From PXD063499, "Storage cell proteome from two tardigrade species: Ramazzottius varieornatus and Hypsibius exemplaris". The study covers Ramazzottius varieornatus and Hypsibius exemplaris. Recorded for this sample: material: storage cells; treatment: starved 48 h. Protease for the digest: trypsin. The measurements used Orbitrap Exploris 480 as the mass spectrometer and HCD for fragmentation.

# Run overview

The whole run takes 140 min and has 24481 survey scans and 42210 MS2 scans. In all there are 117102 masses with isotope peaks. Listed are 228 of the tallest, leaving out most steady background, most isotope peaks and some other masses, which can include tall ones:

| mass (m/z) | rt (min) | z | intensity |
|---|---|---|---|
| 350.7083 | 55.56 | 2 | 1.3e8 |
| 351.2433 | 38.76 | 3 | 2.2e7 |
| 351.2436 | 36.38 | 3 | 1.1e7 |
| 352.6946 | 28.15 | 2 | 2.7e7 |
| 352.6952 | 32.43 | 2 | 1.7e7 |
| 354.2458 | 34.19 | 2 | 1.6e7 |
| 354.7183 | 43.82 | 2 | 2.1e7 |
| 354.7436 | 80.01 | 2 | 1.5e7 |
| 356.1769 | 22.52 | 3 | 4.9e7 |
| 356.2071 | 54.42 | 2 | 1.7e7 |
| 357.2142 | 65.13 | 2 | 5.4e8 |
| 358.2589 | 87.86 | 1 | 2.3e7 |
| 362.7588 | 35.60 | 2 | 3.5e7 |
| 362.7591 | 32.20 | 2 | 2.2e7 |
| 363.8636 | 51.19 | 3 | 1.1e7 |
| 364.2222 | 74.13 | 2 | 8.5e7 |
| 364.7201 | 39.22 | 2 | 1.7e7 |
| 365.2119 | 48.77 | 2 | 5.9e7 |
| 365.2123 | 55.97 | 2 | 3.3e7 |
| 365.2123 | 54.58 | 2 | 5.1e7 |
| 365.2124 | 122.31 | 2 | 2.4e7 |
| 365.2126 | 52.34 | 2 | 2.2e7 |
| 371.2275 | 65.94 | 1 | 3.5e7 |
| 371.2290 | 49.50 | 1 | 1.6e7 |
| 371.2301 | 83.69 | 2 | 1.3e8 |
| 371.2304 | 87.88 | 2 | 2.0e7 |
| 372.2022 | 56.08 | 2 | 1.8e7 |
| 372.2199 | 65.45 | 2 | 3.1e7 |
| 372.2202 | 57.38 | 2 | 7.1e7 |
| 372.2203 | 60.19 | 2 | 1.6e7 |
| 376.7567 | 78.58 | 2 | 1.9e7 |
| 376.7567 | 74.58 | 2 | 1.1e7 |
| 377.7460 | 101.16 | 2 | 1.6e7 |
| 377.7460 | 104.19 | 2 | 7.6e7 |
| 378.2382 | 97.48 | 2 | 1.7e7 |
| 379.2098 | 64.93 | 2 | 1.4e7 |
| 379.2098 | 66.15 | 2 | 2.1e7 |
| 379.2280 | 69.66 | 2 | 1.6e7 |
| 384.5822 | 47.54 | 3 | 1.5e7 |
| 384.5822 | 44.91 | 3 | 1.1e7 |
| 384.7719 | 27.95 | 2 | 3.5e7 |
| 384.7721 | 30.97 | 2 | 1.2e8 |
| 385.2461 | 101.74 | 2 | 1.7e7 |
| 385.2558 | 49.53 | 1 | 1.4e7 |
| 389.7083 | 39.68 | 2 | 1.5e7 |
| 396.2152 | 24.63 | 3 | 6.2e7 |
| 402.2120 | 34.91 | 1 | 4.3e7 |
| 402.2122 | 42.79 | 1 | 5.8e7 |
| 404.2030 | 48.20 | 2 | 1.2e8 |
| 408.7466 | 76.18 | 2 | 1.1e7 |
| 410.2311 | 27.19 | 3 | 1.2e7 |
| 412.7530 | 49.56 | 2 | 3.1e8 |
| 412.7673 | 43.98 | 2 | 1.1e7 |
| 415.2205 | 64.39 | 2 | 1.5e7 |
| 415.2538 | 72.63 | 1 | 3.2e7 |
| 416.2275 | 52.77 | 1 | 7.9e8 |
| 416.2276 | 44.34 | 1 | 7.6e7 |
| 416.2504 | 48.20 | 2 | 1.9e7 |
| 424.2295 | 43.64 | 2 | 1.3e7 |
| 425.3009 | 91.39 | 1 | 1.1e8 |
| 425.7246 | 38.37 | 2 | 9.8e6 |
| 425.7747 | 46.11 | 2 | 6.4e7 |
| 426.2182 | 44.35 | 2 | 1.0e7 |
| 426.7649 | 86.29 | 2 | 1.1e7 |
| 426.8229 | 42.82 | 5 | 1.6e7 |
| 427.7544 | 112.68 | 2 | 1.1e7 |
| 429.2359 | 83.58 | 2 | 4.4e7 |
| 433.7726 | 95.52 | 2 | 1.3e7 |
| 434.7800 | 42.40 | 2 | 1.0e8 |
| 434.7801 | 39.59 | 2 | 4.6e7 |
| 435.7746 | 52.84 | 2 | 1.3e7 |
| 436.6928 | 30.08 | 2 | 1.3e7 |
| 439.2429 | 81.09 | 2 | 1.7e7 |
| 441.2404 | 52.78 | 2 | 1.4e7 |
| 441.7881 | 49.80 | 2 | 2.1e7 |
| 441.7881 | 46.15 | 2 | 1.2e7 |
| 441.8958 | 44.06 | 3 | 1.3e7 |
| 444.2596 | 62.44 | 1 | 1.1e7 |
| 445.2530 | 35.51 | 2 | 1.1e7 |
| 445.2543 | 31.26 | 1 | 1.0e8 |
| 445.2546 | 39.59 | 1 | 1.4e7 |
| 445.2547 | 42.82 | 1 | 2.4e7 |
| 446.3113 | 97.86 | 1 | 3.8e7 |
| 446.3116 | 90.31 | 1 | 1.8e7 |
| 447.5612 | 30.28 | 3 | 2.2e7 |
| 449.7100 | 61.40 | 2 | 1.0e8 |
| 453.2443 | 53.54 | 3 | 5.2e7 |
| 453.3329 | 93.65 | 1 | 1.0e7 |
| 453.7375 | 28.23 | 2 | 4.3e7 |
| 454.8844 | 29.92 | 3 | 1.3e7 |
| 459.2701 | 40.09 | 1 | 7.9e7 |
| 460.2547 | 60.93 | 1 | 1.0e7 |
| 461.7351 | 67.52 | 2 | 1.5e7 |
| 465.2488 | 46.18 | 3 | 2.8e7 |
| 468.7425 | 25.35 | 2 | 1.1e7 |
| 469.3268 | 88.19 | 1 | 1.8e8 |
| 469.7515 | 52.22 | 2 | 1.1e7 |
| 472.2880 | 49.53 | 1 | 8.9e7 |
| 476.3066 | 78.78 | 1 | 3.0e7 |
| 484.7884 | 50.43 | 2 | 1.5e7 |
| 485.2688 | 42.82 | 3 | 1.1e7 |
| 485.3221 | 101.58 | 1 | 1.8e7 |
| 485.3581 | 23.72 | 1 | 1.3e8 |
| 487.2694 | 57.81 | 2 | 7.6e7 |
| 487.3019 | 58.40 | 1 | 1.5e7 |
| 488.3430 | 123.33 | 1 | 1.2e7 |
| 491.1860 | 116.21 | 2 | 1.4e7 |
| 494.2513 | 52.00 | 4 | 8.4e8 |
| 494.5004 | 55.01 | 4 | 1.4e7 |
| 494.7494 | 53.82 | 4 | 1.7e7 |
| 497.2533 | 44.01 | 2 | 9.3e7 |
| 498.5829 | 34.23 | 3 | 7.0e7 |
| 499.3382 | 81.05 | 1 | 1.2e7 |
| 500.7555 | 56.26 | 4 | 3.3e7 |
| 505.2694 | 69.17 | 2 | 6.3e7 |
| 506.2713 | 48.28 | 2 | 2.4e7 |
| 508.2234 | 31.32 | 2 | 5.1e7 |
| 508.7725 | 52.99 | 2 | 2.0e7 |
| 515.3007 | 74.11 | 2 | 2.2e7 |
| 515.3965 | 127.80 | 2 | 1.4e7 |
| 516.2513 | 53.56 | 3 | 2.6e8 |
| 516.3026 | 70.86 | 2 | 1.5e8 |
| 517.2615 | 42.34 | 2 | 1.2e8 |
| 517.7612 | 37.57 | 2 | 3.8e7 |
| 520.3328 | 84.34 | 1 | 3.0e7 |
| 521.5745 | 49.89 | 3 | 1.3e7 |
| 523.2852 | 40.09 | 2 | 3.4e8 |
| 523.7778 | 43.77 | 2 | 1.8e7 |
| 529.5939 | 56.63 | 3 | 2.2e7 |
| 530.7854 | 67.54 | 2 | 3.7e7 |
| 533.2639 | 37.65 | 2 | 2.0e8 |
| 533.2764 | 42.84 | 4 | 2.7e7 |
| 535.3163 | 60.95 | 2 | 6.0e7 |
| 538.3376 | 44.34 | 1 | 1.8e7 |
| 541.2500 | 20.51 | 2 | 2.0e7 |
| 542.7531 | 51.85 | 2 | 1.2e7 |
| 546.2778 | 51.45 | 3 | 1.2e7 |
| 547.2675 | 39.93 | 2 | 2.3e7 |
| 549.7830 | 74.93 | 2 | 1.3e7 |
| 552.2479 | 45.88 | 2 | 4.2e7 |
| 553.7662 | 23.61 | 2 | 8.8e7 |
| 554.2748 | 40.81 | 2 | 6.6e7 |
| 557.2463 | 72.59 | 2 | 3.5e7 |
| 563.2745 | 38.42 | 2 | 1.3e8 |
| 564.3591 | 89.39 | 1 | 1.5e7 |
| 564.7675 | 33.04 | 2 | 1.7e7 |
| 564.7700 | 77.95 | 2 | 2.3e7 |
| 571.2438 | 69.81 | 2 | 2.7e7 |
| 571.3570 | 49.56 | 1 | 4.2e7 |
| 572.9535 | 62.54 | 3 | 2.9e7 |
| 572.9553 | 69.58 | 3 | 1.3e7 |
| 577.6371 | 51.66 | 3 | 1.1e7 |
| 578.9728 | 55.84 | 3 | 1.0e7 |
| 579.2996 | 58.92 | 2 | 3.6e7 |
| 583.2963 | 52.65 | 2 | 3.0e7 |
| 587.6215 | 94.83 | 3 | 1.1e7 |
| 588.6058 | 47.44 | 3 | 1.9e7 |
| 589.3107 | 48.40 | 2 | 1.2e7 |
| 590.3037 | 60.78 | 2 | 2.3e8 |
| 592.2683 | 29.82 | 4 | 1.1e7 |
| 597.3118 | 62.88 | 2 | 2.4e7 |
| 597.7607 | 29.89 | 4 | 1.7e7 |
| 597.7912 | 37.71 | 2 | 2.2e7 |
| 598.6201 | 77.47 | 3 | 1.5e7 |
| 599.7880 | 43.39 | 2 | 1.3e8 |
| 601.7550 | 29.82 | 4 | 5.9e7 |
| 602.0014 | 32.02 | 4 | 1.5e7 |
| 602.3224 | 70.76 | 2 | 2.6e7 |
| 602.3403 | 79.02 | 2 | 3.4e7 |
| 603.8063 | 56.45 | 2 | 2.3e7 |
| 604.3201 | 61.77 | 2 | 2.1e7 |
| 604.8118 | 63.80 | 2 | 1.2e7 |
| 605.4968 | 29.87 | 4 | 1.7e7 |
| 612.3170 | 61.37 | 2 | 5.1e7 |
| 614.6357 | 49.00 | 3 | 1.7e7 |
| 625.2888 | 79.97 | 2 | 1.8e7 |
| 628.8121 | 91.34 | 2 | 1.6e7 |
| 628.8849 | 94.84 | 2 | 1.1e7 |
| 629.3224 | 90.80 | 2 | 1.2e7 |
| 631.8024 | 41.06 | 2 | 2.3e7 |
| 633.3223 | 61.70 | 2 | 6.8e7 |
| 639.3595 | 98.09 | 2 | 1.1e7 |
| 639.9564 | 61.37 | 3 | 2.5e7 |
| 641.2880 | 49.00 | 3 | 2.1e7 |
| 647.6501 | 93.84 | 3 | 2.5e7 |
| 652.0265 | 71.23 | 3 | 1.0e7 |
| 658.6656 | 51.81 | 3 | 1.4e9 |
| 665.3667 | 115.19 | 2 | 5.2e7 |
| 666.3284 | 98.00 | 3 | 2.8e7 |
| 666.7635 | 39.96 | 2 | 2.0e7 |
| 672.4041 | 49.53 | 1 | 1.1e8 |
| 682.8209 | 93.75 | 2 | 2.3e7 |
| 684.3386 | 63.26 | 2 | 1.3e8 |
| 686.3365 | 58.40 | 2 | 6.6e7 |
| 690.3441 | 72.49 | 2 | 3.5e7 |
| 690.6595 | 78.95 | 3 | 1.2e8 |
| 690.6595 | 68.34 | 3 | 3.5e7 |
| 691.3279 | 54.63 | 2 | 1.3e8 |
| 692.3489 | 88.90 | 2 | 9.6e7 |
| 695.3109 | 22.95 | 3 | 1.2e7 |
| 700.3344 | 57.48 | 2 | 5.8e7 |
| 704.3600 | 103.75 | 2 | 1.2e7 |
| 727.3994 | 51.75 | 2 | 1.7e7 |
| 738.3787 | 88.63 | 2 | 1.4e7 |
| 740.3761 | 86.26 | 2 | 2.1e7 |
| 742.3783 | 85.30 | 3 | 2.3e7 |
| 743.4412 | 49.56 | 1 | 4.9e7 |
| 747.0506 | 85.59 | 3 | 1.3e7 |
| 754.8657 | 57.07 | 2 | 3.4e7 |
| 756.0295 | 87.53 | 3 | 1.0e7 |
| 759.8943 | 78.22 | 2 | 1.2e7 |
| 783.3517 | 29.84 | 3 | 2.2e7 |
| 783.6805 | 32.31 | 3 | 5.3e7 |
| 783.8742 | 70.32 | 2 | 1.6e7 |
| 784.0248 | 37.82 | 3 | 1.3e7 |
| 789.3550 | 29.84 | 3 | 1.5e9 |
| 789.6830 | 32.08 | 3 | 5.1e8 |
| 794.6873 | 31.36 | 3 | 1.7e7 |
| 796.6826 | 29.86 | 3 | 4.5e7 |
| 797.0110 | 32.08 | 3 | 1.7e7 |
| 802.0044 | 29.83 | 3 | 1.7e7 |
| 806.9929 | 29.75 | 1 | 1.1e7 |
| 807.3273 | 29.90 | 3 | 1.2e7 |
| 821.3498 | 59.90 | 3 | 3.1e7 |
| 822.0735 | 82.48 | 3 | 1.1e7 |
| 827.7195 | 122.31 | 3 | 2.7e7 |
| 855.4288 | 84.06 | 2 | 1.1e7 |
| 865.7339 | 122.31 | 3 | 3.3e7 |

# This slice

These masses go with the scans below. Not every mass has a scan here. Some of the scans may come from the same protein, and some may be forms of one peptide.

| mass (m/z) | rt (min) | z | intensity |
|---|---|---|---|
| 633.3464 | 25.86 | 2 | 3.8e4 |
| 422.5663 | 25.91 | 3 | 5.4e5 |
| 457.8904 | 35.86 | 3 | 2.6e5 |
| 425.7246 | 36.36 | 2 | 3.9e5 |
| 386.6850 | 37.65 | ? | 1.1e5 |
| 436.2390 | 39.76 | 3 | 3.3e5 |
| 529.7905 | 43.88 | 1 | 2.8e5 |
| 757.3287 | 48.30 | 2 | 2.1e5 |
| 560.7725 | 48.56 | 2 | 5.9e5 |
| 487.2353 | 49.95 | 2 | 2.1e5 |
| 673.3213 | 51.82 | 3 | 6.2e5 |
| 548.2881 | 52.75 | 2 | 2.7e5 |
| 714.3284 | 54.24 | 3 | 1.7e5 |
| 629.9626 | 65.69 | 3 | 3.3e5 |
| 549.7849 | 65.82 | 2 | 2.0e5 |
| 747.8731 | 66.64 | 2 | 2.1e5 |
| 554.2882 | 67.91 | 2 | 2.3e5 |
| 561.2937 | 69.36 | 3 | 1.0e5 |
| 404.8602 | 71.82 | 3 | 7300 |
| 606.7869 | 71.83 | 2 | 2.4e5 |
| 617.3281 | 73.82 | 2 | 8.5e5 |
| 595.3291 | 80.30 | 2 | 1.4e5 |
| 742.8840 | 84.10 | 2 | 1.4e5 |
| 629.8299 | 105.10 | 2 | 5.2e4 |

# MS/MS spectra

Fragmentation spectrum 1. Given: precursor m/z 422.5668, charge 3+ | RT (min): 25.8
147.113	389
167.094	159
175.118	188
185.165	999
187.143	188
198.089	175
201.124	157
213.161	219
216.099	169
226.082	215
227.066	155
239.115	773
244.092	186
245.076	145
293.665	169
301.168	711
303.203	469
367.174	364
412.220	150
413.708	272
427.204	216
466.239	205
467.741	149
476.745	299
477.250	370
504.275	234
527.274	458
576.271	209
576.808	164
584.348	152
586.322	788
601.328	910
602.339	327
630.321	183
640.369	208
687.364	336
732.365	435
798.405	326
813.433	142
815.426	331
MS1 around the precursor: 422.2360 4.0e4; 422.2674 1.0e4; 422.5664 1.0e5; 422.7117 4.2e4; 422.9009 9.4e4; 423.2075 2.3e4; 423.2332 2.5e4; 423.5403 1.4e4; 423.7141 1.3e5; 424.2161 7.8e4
Ion assignments: 147.113 [y1+], 185.165 [a2+], 201.124 [VT internal], 213.161 [b2+], 239.115 [TH internal], 244.092 [ADG internal], 293.665 [y6++], 303.203 [y3+], 367.174 [THQ internal], 466.239 [VTHQ internal], 467.741 [y9-H2O++], 476.745 [y9++], 527.274 [y10++], 576.808 [y11++], 586.322 [y6+], 687.364 [y7+], 798.405 [y8-NH3+], 815.426 [y8+]
Putative peptide: LVTHQTPADGVK
How sure: 0.99
Alternatives: none in contention

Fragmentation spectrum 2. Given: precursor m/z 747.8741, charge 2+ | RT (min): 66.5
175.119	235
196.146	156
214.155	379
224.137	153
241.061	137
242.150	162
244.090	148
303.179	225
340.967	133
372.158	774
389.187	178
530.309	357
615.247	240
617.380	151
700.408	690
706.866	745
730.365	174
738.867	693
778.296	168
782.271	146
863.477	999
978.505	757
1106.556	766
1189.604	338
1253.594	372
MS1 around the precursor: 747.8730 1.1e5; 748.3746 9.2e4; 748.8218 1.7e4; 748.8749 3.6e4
Ion assignments: 175.119 [y1+], 214.155 [a2+], 224.137 [b2-H2O+], 242.150 [b2+], 303.179 [y2+], 372.158 [b3-NH3+], 389.187 [b3+], 530.309 [y4+], 615.247 [b5-NH3+], 700.408 [y6+], 738.867 [parent-H2O++], 778.296 [b6-NH3+], 863.477 [y7+], 978.505 [y8+], 1106.556 [y9+], 1189.604 [y10-CH4SO+], 1253.594 [y10+]
Putative peptide: QLM[Oxidation]QDYGINIQR
How sure: 0.99
Alternatives: none in contention

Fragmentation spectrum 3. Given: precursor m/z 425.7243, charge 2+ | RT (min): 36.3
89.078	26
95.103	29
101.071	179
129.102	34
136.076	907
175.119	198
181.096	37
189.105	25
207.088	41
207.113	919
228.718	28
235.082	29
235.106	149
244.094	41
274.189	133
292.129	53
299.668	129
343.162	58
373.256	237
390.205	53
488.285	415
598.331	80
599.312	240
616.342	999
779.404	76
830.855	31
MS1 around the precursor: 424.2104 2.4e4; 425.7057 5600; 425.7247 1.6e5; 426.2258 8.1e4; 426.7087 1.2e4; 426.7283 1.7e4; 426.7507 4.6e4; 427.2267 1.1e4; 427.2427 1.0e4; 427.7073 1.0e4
Ion assignments: 101.071 [imm(Q)], 136.076 [imm(Y)], 175.119 [y1+], 207.113 [a2+], 235.106 [b2+], 244.094 [QD internal], 274.189 [y2+], 292.129 [YQ internal], 299.668 [y5-H2O++], 343.162 [QDV internal], 373.256 [y3+], 390.205 [y6++], 488.285 [y4+], 598.331 [y5-H2O+], 599.312 [y5-NH3+], 616.342 [y5+], 779.404 [y6+]
Putative peptide: AYQDVVR
How sure: 0.99
Alternatives: none in contention

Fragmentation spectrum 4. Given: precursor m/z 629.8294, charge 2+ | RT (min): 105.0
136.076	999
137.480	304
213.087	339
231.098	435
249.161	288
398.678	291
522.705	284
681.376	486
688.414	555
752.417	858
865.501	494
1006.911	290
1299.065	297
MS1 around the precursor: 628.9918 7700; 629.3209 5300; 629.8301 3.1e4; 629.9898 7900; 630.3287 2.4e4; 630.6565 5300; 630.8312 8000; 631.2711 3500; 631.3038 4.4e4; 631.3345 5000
Ion assignments: 136.076 [imm(Y)], 213.087 [b2-H2O+], 231.098 [b2+], 681.376 [y5+], 688.414 [y6-CH4SO+], 752.417 [y6+], 865.501 [y7+]
Putative peptide: ETYLAFLM[Oxidation]VR
How sure: 0.90
Alternatives: none in contention

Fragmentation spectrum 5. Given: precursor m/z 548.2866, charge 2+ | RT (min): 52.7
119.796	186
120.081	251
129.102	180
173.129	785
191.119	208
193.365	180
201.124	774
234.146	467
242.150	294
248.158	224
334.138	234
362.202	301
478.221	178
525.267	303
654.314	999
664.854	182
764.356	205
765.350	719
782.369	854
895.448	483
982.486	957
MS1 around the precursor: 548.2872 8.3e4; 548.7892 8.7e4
Ion assignments: 129.102 [y1-H2O+], 173.129 [a2+], 201.124 [b2+], 234.146 [y2+], 242.150 [LQ internal], 362.202 [y3+], 525.267 [y4+], 654.314 [y5+], 764.356 [y6-H2O+], 765.350 [y6-NH3+], 782.369 [y6+], 895.448 [y7+], 982.486 [y8+]
Putative peptide: LSLQEYQSK
How sure: 0.99
Alternatives: none in contention

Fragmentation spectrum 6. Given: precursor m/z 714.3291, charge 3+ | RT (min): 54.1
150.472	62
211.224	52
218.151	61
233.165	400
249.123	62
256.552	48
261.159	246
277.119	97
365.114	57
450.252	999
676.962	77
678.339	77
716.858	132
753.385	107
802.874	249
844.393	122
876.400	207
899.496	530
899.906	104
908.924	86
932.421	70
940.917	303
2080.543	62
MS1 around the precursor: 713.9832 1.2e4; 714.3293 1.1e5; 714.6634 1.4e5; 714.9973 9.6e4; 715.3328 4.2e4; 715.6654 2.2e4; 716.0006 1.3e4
Ion assignments: 218.151 [y2+], 233.165 [a2+], 249.123 [FE-CO internal], 261.159 [b2+], 277.119 [FE internal], 450.252 [y8++], 716.858 [y13++], 802.874 [y15++], 844.393 [y16-CH4SO++], 876.400 [y16++], 899.496 [y8+], 940.917 [y17++]
Putative peptide: IFEM[Oxidation]GDTTESDPREVEAAK
How sure: 0.90
Alternatives: none in contention

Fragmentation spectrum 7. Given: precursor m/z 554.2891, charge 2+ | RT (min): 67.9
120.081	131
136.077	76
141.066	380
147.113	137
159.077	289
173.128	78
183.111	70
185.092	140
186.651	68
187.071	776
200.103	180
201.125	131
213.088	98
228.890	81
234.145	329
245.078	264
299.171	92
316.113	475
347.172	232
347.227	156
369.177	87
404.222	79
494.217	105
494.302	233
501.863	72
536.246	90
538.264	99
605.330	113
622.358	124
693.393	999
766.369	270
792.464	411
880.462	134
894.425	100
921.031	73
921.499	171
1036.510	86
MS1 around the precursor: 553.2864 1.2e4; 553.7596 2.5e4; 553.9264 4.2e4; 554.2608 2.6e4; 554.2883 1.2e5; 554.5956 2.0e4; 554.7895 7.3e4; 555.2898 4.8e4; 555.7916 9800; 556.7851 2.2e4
Ion assignments: 120.081 [imm(F)], 147.113 [y1+], 159.077 [a2+], 173.128 [IS-CO internal], 183.111 [IS-H2O internal], 187.071 [b2+], 200.103 [AQ internal], 201.125 [IS internal], 234.145 [y2+], 245.078 [DE internal], 299.171 [VAQ internal], 316.113 [b3+], 347.172 [AQF internal], 347.227 [y3+], 494.302 [y4+], 605.330 [y5-NH3+], 622.358 [y5+], 693.393 [y6+], 792.464 [y7+], 921.499 [y8+]
Putative peptide: ADEVAQFISK
How sure: 0.99
Alternatives: none in contention

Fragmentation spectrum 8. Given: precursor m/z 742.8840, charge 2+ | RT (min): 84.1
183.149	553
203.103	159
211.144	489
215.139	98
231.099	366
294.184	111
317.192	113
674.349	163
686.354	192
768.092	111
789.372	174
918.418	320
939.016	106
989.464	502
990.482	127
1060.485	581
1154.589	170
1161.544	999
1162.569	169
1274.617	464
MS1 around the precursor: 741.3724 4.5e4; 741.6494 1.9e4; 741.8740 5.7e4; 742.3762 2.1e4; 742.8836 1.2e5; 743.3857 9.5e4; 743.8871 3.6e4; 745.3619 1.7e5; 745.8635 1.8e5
Ion assignments: 183.149 [a2+], 211.144 [b2+], 215.139 [IT internal], 317.192 [y3+], 674.349 [y6+], 686.354 [y13++], 789.372 [y7+], 918.418 [y8+], 989.464 [y9+], 1060.485 [y10+], 1161.544 [y11+], 1274.617 [y12+]
Putative peptide: LPITAAEDLEDAAR
How sure: 0.99
Alternatives: none in contention

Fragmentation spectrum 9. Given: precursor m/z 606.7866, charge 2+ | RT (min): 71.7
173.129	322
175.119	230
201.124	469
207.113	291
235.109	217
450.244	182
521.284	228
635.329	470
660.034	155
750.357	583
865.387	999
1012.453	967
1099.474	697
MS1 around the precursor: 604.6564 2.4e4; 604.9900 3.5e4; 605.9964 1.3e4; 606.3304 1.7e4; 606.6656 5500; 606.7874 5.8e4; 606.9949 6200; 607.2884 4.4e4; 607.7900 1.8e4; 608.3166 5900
Ion assignments: 173.129 [a2+], 175.119 [y1+], 201.124 [b2+], 207.113 [SF-CO internal], 235.109 [SF internal], 450.244 [y3+], 521.284 [y4+], 635.329 [y5+], 750.357 [y6+], 865.387 [y7+], 1012.453 [y8+], 1099.474 [y9+]
Putative peptide: LSFDDNAQFR
How sure: 0.99
Alternatives: none in contention

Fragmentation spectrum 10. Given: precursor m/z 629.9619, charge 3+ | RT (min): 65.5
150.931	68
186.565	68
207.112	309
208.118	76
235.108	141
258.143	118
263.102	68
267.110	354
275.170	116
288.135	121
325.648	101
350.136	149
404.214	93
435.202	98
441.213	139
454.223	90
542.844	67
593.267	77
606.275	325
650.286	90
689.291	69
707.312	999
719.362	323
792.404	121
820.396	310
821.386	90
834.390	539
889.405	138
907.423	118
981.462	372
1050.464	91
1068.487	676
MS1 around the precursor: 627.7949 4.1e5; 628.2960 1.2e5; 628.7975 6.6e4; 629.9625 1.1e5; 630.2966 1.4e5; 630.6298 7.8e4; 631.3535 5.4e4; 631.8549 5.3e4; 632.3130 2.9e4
Ion assignments: 207.112 [SF-CO internal], 235.108 [SF internal], 258.143 [y2-NH3+], 263.102 [FD internal], 267.110 [b2+], 275.170 [y2+], 288.135 [b6-H2O++], 325.648 [b7++], 350.136 [SFD internal], 404.214 [y3+], 435.202 [b4+], 441.213 [PATGGG internal], 454.223 [b10++], 593.267 [b6+], 606.275 [y5+], 650.286 [b7+], 689.291 [b8-H2O+], 707.312 [b8+], 719.362 [y6+], 792.404 [a9+], 820.396 [b9+], 834.390 [y7+], 889.405 [b10-H2O+], 907.423 [b10+], 981.462 [y8+], 1050.464 [y9-H2O+], 1068.487 [y9+]
Putative peptide: HEPATGGGISFDLSDEQK
How sure: 0.99
Alternatives: none in contention

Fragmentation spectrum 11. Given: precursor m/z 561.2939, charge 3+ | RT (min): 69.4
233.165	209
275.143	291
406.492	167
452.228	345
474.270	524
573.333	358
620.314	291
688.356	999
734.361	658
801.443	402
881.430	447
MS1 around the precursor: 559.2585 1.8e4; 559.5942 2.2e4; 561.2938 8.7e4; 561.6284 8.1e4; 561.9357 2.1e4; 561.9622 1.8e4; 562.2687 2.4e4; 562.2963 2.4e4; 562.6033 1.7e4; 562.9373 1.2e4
Ion assignments: 275.143 [b6++], 452.228 [b5+], 474.270 [y5+], 573.333 [y6+], 620.314 [b7+], 688.356 [y7+], 734.361 [b8+], 801.443 [y8+], 881.430 [b9+]
Putative peptide: LHGGSPANFLDVGGNVK
How sure: 0.99
Alternatives: none in contention

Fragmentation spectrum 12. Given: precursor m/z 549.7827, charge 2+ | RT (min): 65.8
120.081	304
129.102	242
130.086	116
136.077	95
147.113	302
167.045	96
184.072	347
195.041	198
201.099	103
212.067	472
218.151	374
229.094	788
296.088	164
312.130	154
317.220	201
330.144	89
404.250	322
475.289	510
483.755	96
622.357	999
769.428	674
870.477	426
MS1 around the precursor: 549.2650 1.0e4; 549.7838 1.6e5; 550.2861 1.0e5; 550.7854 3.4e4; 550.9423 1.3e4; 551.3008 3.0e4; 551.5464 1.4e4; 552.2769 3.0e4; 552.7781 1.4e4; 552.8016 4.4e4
Ion assignments: 120.081 [imm(F)], 129.102 [y1-H2O+], 130.086 [y1-NH3+], 147.113 [y1+], 201.099 [a2+], 212.067 [b2-NH3+], 218.151 [y2+], 229.094 [b2+], 312.130 [b3-H2O+], 317.220 [y3+], 330.144 [b3+], 404.250 [y4+], 475.289 [y5+], 483.755 [y9-H2O++], 622.357 [y6+], 769.428 [y7+], 870.477 [y8+]
Putative peptide: NNTFFASVAK
How sure: 0.99
Alternatives: none in contention

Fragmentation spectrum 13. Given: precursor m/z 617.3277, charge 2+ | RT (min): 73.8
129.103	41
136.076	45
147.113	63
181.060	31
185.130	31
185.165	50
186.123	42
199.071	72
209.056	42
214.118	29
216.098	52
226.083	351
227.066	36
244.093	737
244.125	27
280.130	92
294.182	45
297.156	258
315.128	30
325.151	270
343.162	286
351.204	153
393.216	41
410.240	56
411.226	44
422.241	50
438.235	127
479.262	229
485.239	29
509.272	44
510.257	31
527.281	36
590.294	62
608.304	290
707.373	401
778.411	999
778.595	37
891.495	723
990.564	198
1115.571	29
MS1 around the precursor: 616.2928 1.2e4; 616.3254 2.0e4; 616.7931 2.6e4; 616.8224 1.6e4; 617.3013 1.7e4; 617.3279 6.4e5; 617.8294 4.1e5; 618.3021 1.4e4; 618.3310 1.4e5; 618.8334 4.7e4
Ion assignments: 129.103 [y1-H2O+], 147.113 [y1+], 185.130 [LA internal], 186.123 [NV-CO internal], 214.118 [NV internal], 216.098 [a2+], 226.083 [b2-H2O+], 227.066 [b2-NH3+], 244.093 [b2+], 294.182 [y2+], 315.128 [EGAG internal], 325.151 [b3-H2O+], 343.162 [b3+], 351.204 [y3+], 422.241 [y4+], 438.235 [b4-H2O+], 479.262 [y5+], 509.272 [b5-H2O+], 510.257 [b5-NH3+], 527.281 [b5+], 590.294 [y6-H2O+], 608.304 [y6+], 707.373 [y7+], 778.411 [y8+], 891.495 [y9+], 990.564 [y10+]
Putative peptide: ENVLAVEGAGFK
How sure: 0.99
Alternatives: none in contention

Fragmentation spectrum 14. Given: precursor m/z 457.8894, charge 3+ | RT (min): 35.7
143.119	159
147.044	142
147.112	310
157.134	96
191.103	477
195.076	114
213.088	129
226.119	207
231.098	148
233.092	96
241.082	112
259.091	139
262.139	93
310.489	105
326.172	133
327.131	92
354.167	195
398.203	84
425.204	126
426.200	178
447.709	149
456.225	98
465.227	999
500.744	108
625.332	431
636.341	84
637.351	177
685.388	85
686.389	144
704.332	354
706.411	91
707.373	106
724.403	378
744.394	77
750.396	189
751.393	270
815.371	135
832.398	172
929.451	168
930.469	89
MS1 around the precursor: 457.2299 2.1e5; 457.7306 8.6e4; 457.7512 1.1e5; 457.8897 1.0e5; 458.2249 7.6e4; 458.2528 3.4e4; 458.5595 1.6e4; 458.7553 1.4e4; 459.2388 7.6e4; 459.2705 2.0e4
Ion assignments: 147.112 [y1+], 226.119 [PQ internal], 231.098 [a2+], 241.082 [b2-H2O+], 259.091 [b2+], 262.139 [y2+], 354.167 [b3-H2O+], 425.204 [y3+], 456.225 [y8-H2O++], 465.227 [y8++], 500.744 [y9++], 704.332 [y6+], 815.371 [y7-NH3+], 832.398 [y7+], 929.451 [y8+]
Putative peptide: EEIAPQAAHYDK
How sure: 0.99
Alternatives: none in contention

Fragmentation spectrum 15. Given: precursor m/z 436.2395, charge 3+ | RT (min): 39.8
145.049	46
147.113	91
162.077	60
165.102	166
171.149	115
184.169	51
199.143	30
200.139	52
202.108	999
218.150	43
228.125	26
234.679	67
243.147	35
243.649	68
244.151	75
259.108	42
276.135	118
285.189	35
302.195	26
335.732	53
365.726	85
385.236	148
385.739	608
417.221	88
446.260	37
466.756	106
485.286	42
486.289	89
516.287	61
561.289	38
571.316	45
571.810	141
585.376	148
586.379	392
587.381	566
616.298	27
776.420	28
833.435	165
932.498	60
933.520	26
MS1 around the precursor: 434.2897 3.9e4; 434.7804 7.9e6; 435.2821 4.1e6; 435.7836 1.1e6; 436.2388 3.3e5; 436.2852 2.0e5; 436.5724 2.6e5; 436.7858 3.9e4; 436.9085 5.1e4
Ion assignments: 147.113 [y1+], 200.139 [y2-H2O+], 218.150 [y2+], 259.108 [b2-NH3+], 276.135 [b2+], 417.221 [y8++], 446.260 [y4+], 466.756 [y9++], 516.287 [y10++], 561.289 [y5+], 571.316 [y11-H2O++], 571.810 [y11-NH3++], 776.420 [y7+], 833.435 [y8+], 932.498 [y9+]
Putative peptide: FQVVGSKDEVAK
How sure: 0.99
Alternatives: none in contention

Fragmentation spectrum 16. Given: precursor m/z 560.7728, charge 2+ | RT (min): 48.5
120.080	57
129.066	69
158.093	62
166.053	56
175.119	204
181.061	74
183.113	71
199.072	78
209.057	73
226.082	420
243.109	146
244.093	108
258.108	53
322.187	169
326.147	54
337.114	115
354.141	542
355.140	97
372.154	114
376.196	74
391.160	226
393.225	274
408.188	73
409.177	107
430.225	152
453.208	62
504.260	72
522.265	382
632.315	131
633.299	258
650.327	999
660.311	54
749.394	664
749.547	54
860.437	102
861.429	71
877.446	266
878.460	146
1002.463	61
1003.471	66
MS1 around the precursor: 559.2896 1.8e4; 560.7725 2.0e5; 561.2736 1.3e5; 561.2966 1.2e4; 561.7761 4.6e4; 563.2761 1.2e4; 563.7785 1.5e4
Ion assignments: 120.080 [imm(F)], 158.093 [y1-NH3+], 175.119 [y1+], 226.082 [b2-H2O+], 243.109 [NQ internal], 244.093 [b2+], 258.108 [QE internal], 322.187 [y2+], 354.141 [b3-H2O+], 372.154 [b3+], 376.196 [y3-NH3+], 393.225 [y3+], 430.225 [y7-H2O++], 453.208 [b4-H2O+], 504.260 [y4-H2O+], 522.265 [y4+], 632.315 [y5-H2O+], 633.299 [y5-NH3+], 650.327 [y5+], 749.394 [y6+], 860.437 [y7-NH3+], 877.446 [y7+]
Putative peptide: ENQVQEAFR
How sure: 0.99
Alternatives: none in contention

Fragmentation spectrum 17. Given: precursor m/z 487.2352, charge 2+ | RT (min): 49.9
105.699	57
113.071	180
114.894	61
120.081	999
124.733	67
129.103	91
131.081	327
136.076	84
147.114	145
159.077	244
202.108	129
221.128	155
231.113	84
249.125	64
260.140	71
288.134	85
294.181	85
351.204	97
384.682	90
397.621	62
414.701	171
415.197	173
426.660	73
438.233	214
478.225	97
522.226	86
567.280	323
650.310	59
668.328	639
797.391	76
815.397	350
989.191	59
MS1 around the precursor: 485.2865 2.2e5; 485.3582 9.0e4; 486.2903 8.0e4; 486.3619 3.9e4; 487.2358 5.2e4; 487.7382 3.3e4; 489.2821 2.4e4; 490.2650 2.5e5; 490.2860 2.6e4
Ion assignments: 120.081 [imm(F)], 129.103 [y1-H2O+], 131.081 [a2+], 147.114 [y1+], 159.077 [b2+], 221.128 [TF-CO internal], 231.113 [TF-H2O internal], 249.125 [TF internal], 288.134 [b3-H2O+], 294.181 [y2+], 351.204 [y3+], 438.233 [y4+], 567.280 [y5+], 650.310 [y6-H2O+], 668.328 [y6+], 797.391 [y7-H2O+], 815.397 [y7+]
Putative peptide: GTFTESGFK
How sure: 0.99
Alternatives: none in contention

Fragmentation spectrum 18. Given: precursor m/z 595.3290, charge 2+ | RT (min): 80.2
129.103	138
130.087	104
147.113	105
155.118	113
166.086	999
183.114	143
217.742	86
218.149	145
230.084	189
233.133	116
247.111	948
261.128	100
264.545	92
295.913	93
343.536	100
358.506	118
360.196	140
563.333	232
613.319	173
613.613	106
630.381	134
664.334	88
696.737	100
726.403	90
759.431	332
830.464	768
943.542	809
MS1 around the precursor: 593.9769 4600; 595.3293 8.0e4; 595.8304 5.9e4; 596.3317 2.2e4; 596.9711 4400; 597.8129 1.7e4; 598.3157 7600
Ion assignments: 129.103 [y1-H2O+], 130.087 [y1-NH3+], 147.113 [y1+], 183.114 [b2-CH4SO+], 218.149 [y2+], 233.133 [M[Oxidation]I-CO internal], 247.111 [b2+], 261.128 [M[Oxidation]I internal], 360.196 [b3+], 563.333 [parent-CH4SO++], 630.381 [y6+], 759.431 [y7+], 830.464 [y8+], 943.542 [y9+]
Putative peptide: VM[Oxidation]IAEALDIAK
How sure: 0.99
Alternatives: none in contention

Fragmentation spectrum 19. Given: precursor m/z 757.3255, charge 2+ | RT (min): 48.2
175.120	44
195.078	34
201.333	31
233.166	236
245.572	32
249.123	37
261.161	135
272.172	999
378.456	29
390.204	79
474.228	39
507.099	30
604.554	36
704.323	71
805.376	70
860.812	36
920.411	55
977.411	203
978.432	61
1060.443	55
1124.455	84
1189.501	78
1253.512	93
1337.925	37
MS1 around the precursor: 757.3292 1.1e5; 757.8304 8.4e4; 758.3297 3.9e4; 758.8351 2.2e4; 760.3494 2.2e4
Ion assignments: 175.120 [y1+], 233.166 [a2+], 261.161 [b2+], 272.172 [y2+], 390.204 [b3+], 474.228 [y4+], 704.323 [y6+], 805.376 [y7+], 920.411 [y8+], 977.411 [y9+], 1124.455 [y10+], 1189.501 [y11-CH4SO+], 1253.512 [y11+]
Putative peptide: IFEM[Oxidation]GDTTESDPR
How sure: 0.99
Alternatives: none in contention

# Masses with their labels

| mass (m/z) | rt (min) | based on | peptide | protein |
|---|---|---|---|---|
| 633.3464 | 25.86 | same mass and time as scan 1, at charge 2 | LVTHQTPADGVK | Succinate--CoA ligase [GDP-forming] subunit beta, mitochondrial (A0A1W0X724) |
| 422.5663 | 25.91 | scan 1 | LVTHQTPADGVK | Succinate--CoA ligase [GDP-forming] subunit beta, mitochondrial (A0A1W0X724) |
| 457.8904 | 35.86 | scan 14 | EEIAPQAAHYDK | Medium-chain specific acyl-CoA dehydrogenase, mitochondrial (A0A9X6NHU5) |
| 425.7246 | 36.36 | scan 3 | AYQDVVR | Medium-chain specific acyl-CoA dehydrogenase, mitochondrial (A0A9X6NHU5) |
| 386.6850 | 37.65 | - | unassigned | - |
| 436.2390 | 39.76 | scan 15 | FQVVGSKDEVAK | Succinate--CoA ligase [GDP-forming] subunit beta, mitochondrial (A0A1W0X724) |
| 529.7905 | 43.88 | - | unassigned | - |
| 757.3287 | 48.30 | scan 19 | IFEM[Oxidation]GDTTESDPR | Succinate--CoA ligase [GDP-forming] subunit beta, mitochondrial (A0A1W0X724) |
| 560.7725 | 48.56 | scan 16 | ENQVQEAFR | Succinate--CoA ligase [GDP-forming] subunit beta, mitochondrial (A0A1W0X724) |
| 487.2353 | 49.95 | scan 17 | GTFTESGFK | Succinate--CoA ligase [GDP-forming] subunit beta, mitochondrial (A0A1W0X724) |
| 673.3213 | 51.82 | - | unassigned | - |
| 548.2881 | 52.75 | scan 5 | LSLQEYQSK | Succinate--CoA ligase [GDP-forming] subunit beta, mitochondrial (A0A1W0X724) |
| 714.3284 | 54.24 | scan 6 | IFEM[Oxidation]GDTTESDPREVEAAK | Succinate--CoA ligase [GDP-forming] subunit beta, mitochondrial (A0A1W0X724) |
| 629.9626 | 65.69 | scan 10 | HEPATGGGISFDLSDEQK | Medium-chain specific acyl-CoA dehydrogenase, mitochondrial (A0A9X6NHU5) |
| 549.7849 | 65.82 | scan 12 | NNTFFASVAK | Medium-chain specific acyl-CoA dehydrogenase, mitochondrial (A0A9X6NHU5) |
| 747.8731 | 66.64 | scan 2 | QLM[Oxidation]QDYGINIQR | Succinate--CoA ligase [GDP-forming] subunit beta, mitochondrial (A0A1W0X724) |
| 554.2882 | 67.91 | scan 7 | ADEVAQFISK | Succinate--CoA ligase [GDP-forming] subunit beta, mitochondrial (A0A1W0X724) |
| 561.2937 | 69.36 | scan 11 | LHGGSPANFLDVGGNVK | Succinate--CoA ligase [GDP-forming] subunit beta, mitochondrial (A0A1W0X724) |
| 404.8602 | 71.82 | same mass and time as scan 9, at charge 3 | LSFDDNAQFR | Succinate--CoA ligase [GDP-forming] subunit beta, mitochondrial (A0A1W0X724) |
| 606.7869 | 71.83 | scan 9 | LSFDDNAQFR | Succinate--CoA ligase [GDP-forming] subunit beta, mitochondrial (A0A1W0X724) |
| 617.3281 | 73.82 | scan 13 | ENVLAVEGAGFK | Medium-chain specific acyl-CoA dehydrogenase, mitochondrial (A0A9X6NHU5) |
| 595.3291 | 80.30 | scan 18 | VM[Oxidation]IAEALDIAK | Succinate--CoA ligase [GDP-forming] subunit beta, mitochondrial (A0A1W0X724) |
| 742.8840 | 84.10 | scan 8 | LPITAAEDLEDAAR | Succinate--CoA ligase [GDP-forming] subunit beta, mitochondrial (A0A1W0X724) |
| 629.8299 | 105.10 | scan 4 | ETYLAFLM[Oxidation]VR | Succinate--CoA ligase [GDP-forming] subunit beta, mitochondrial (A0A1W0X724) |

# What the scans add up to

- Scans 1, 2, 4, 5, 6, 7, 8, 9, 11, 15, 16, 17, 18 and 19: 14 peptides of Succinate--CoA ligase [GDP-forming] subunit beta, mitochondrial (BV898_02913, A0A1W0X724). These scans cover residues 1116-1148, 1177-1185, 1194-1203, 1209-1220, 1224-1244, 1346-1355, 1359-1377, 1408-1433 and 1496-1509 of its 1517 residues.
- Scans 3, 10, 12, 13 and 14: 5 peptides of Medium-chain specific acyl-CoA dehydrogenase, mitochondrial (BV898_17303, A0A9X6NHU5). These scans cover residues 33-57, 62-73, 270-281 and 359-368 of its 433 residues.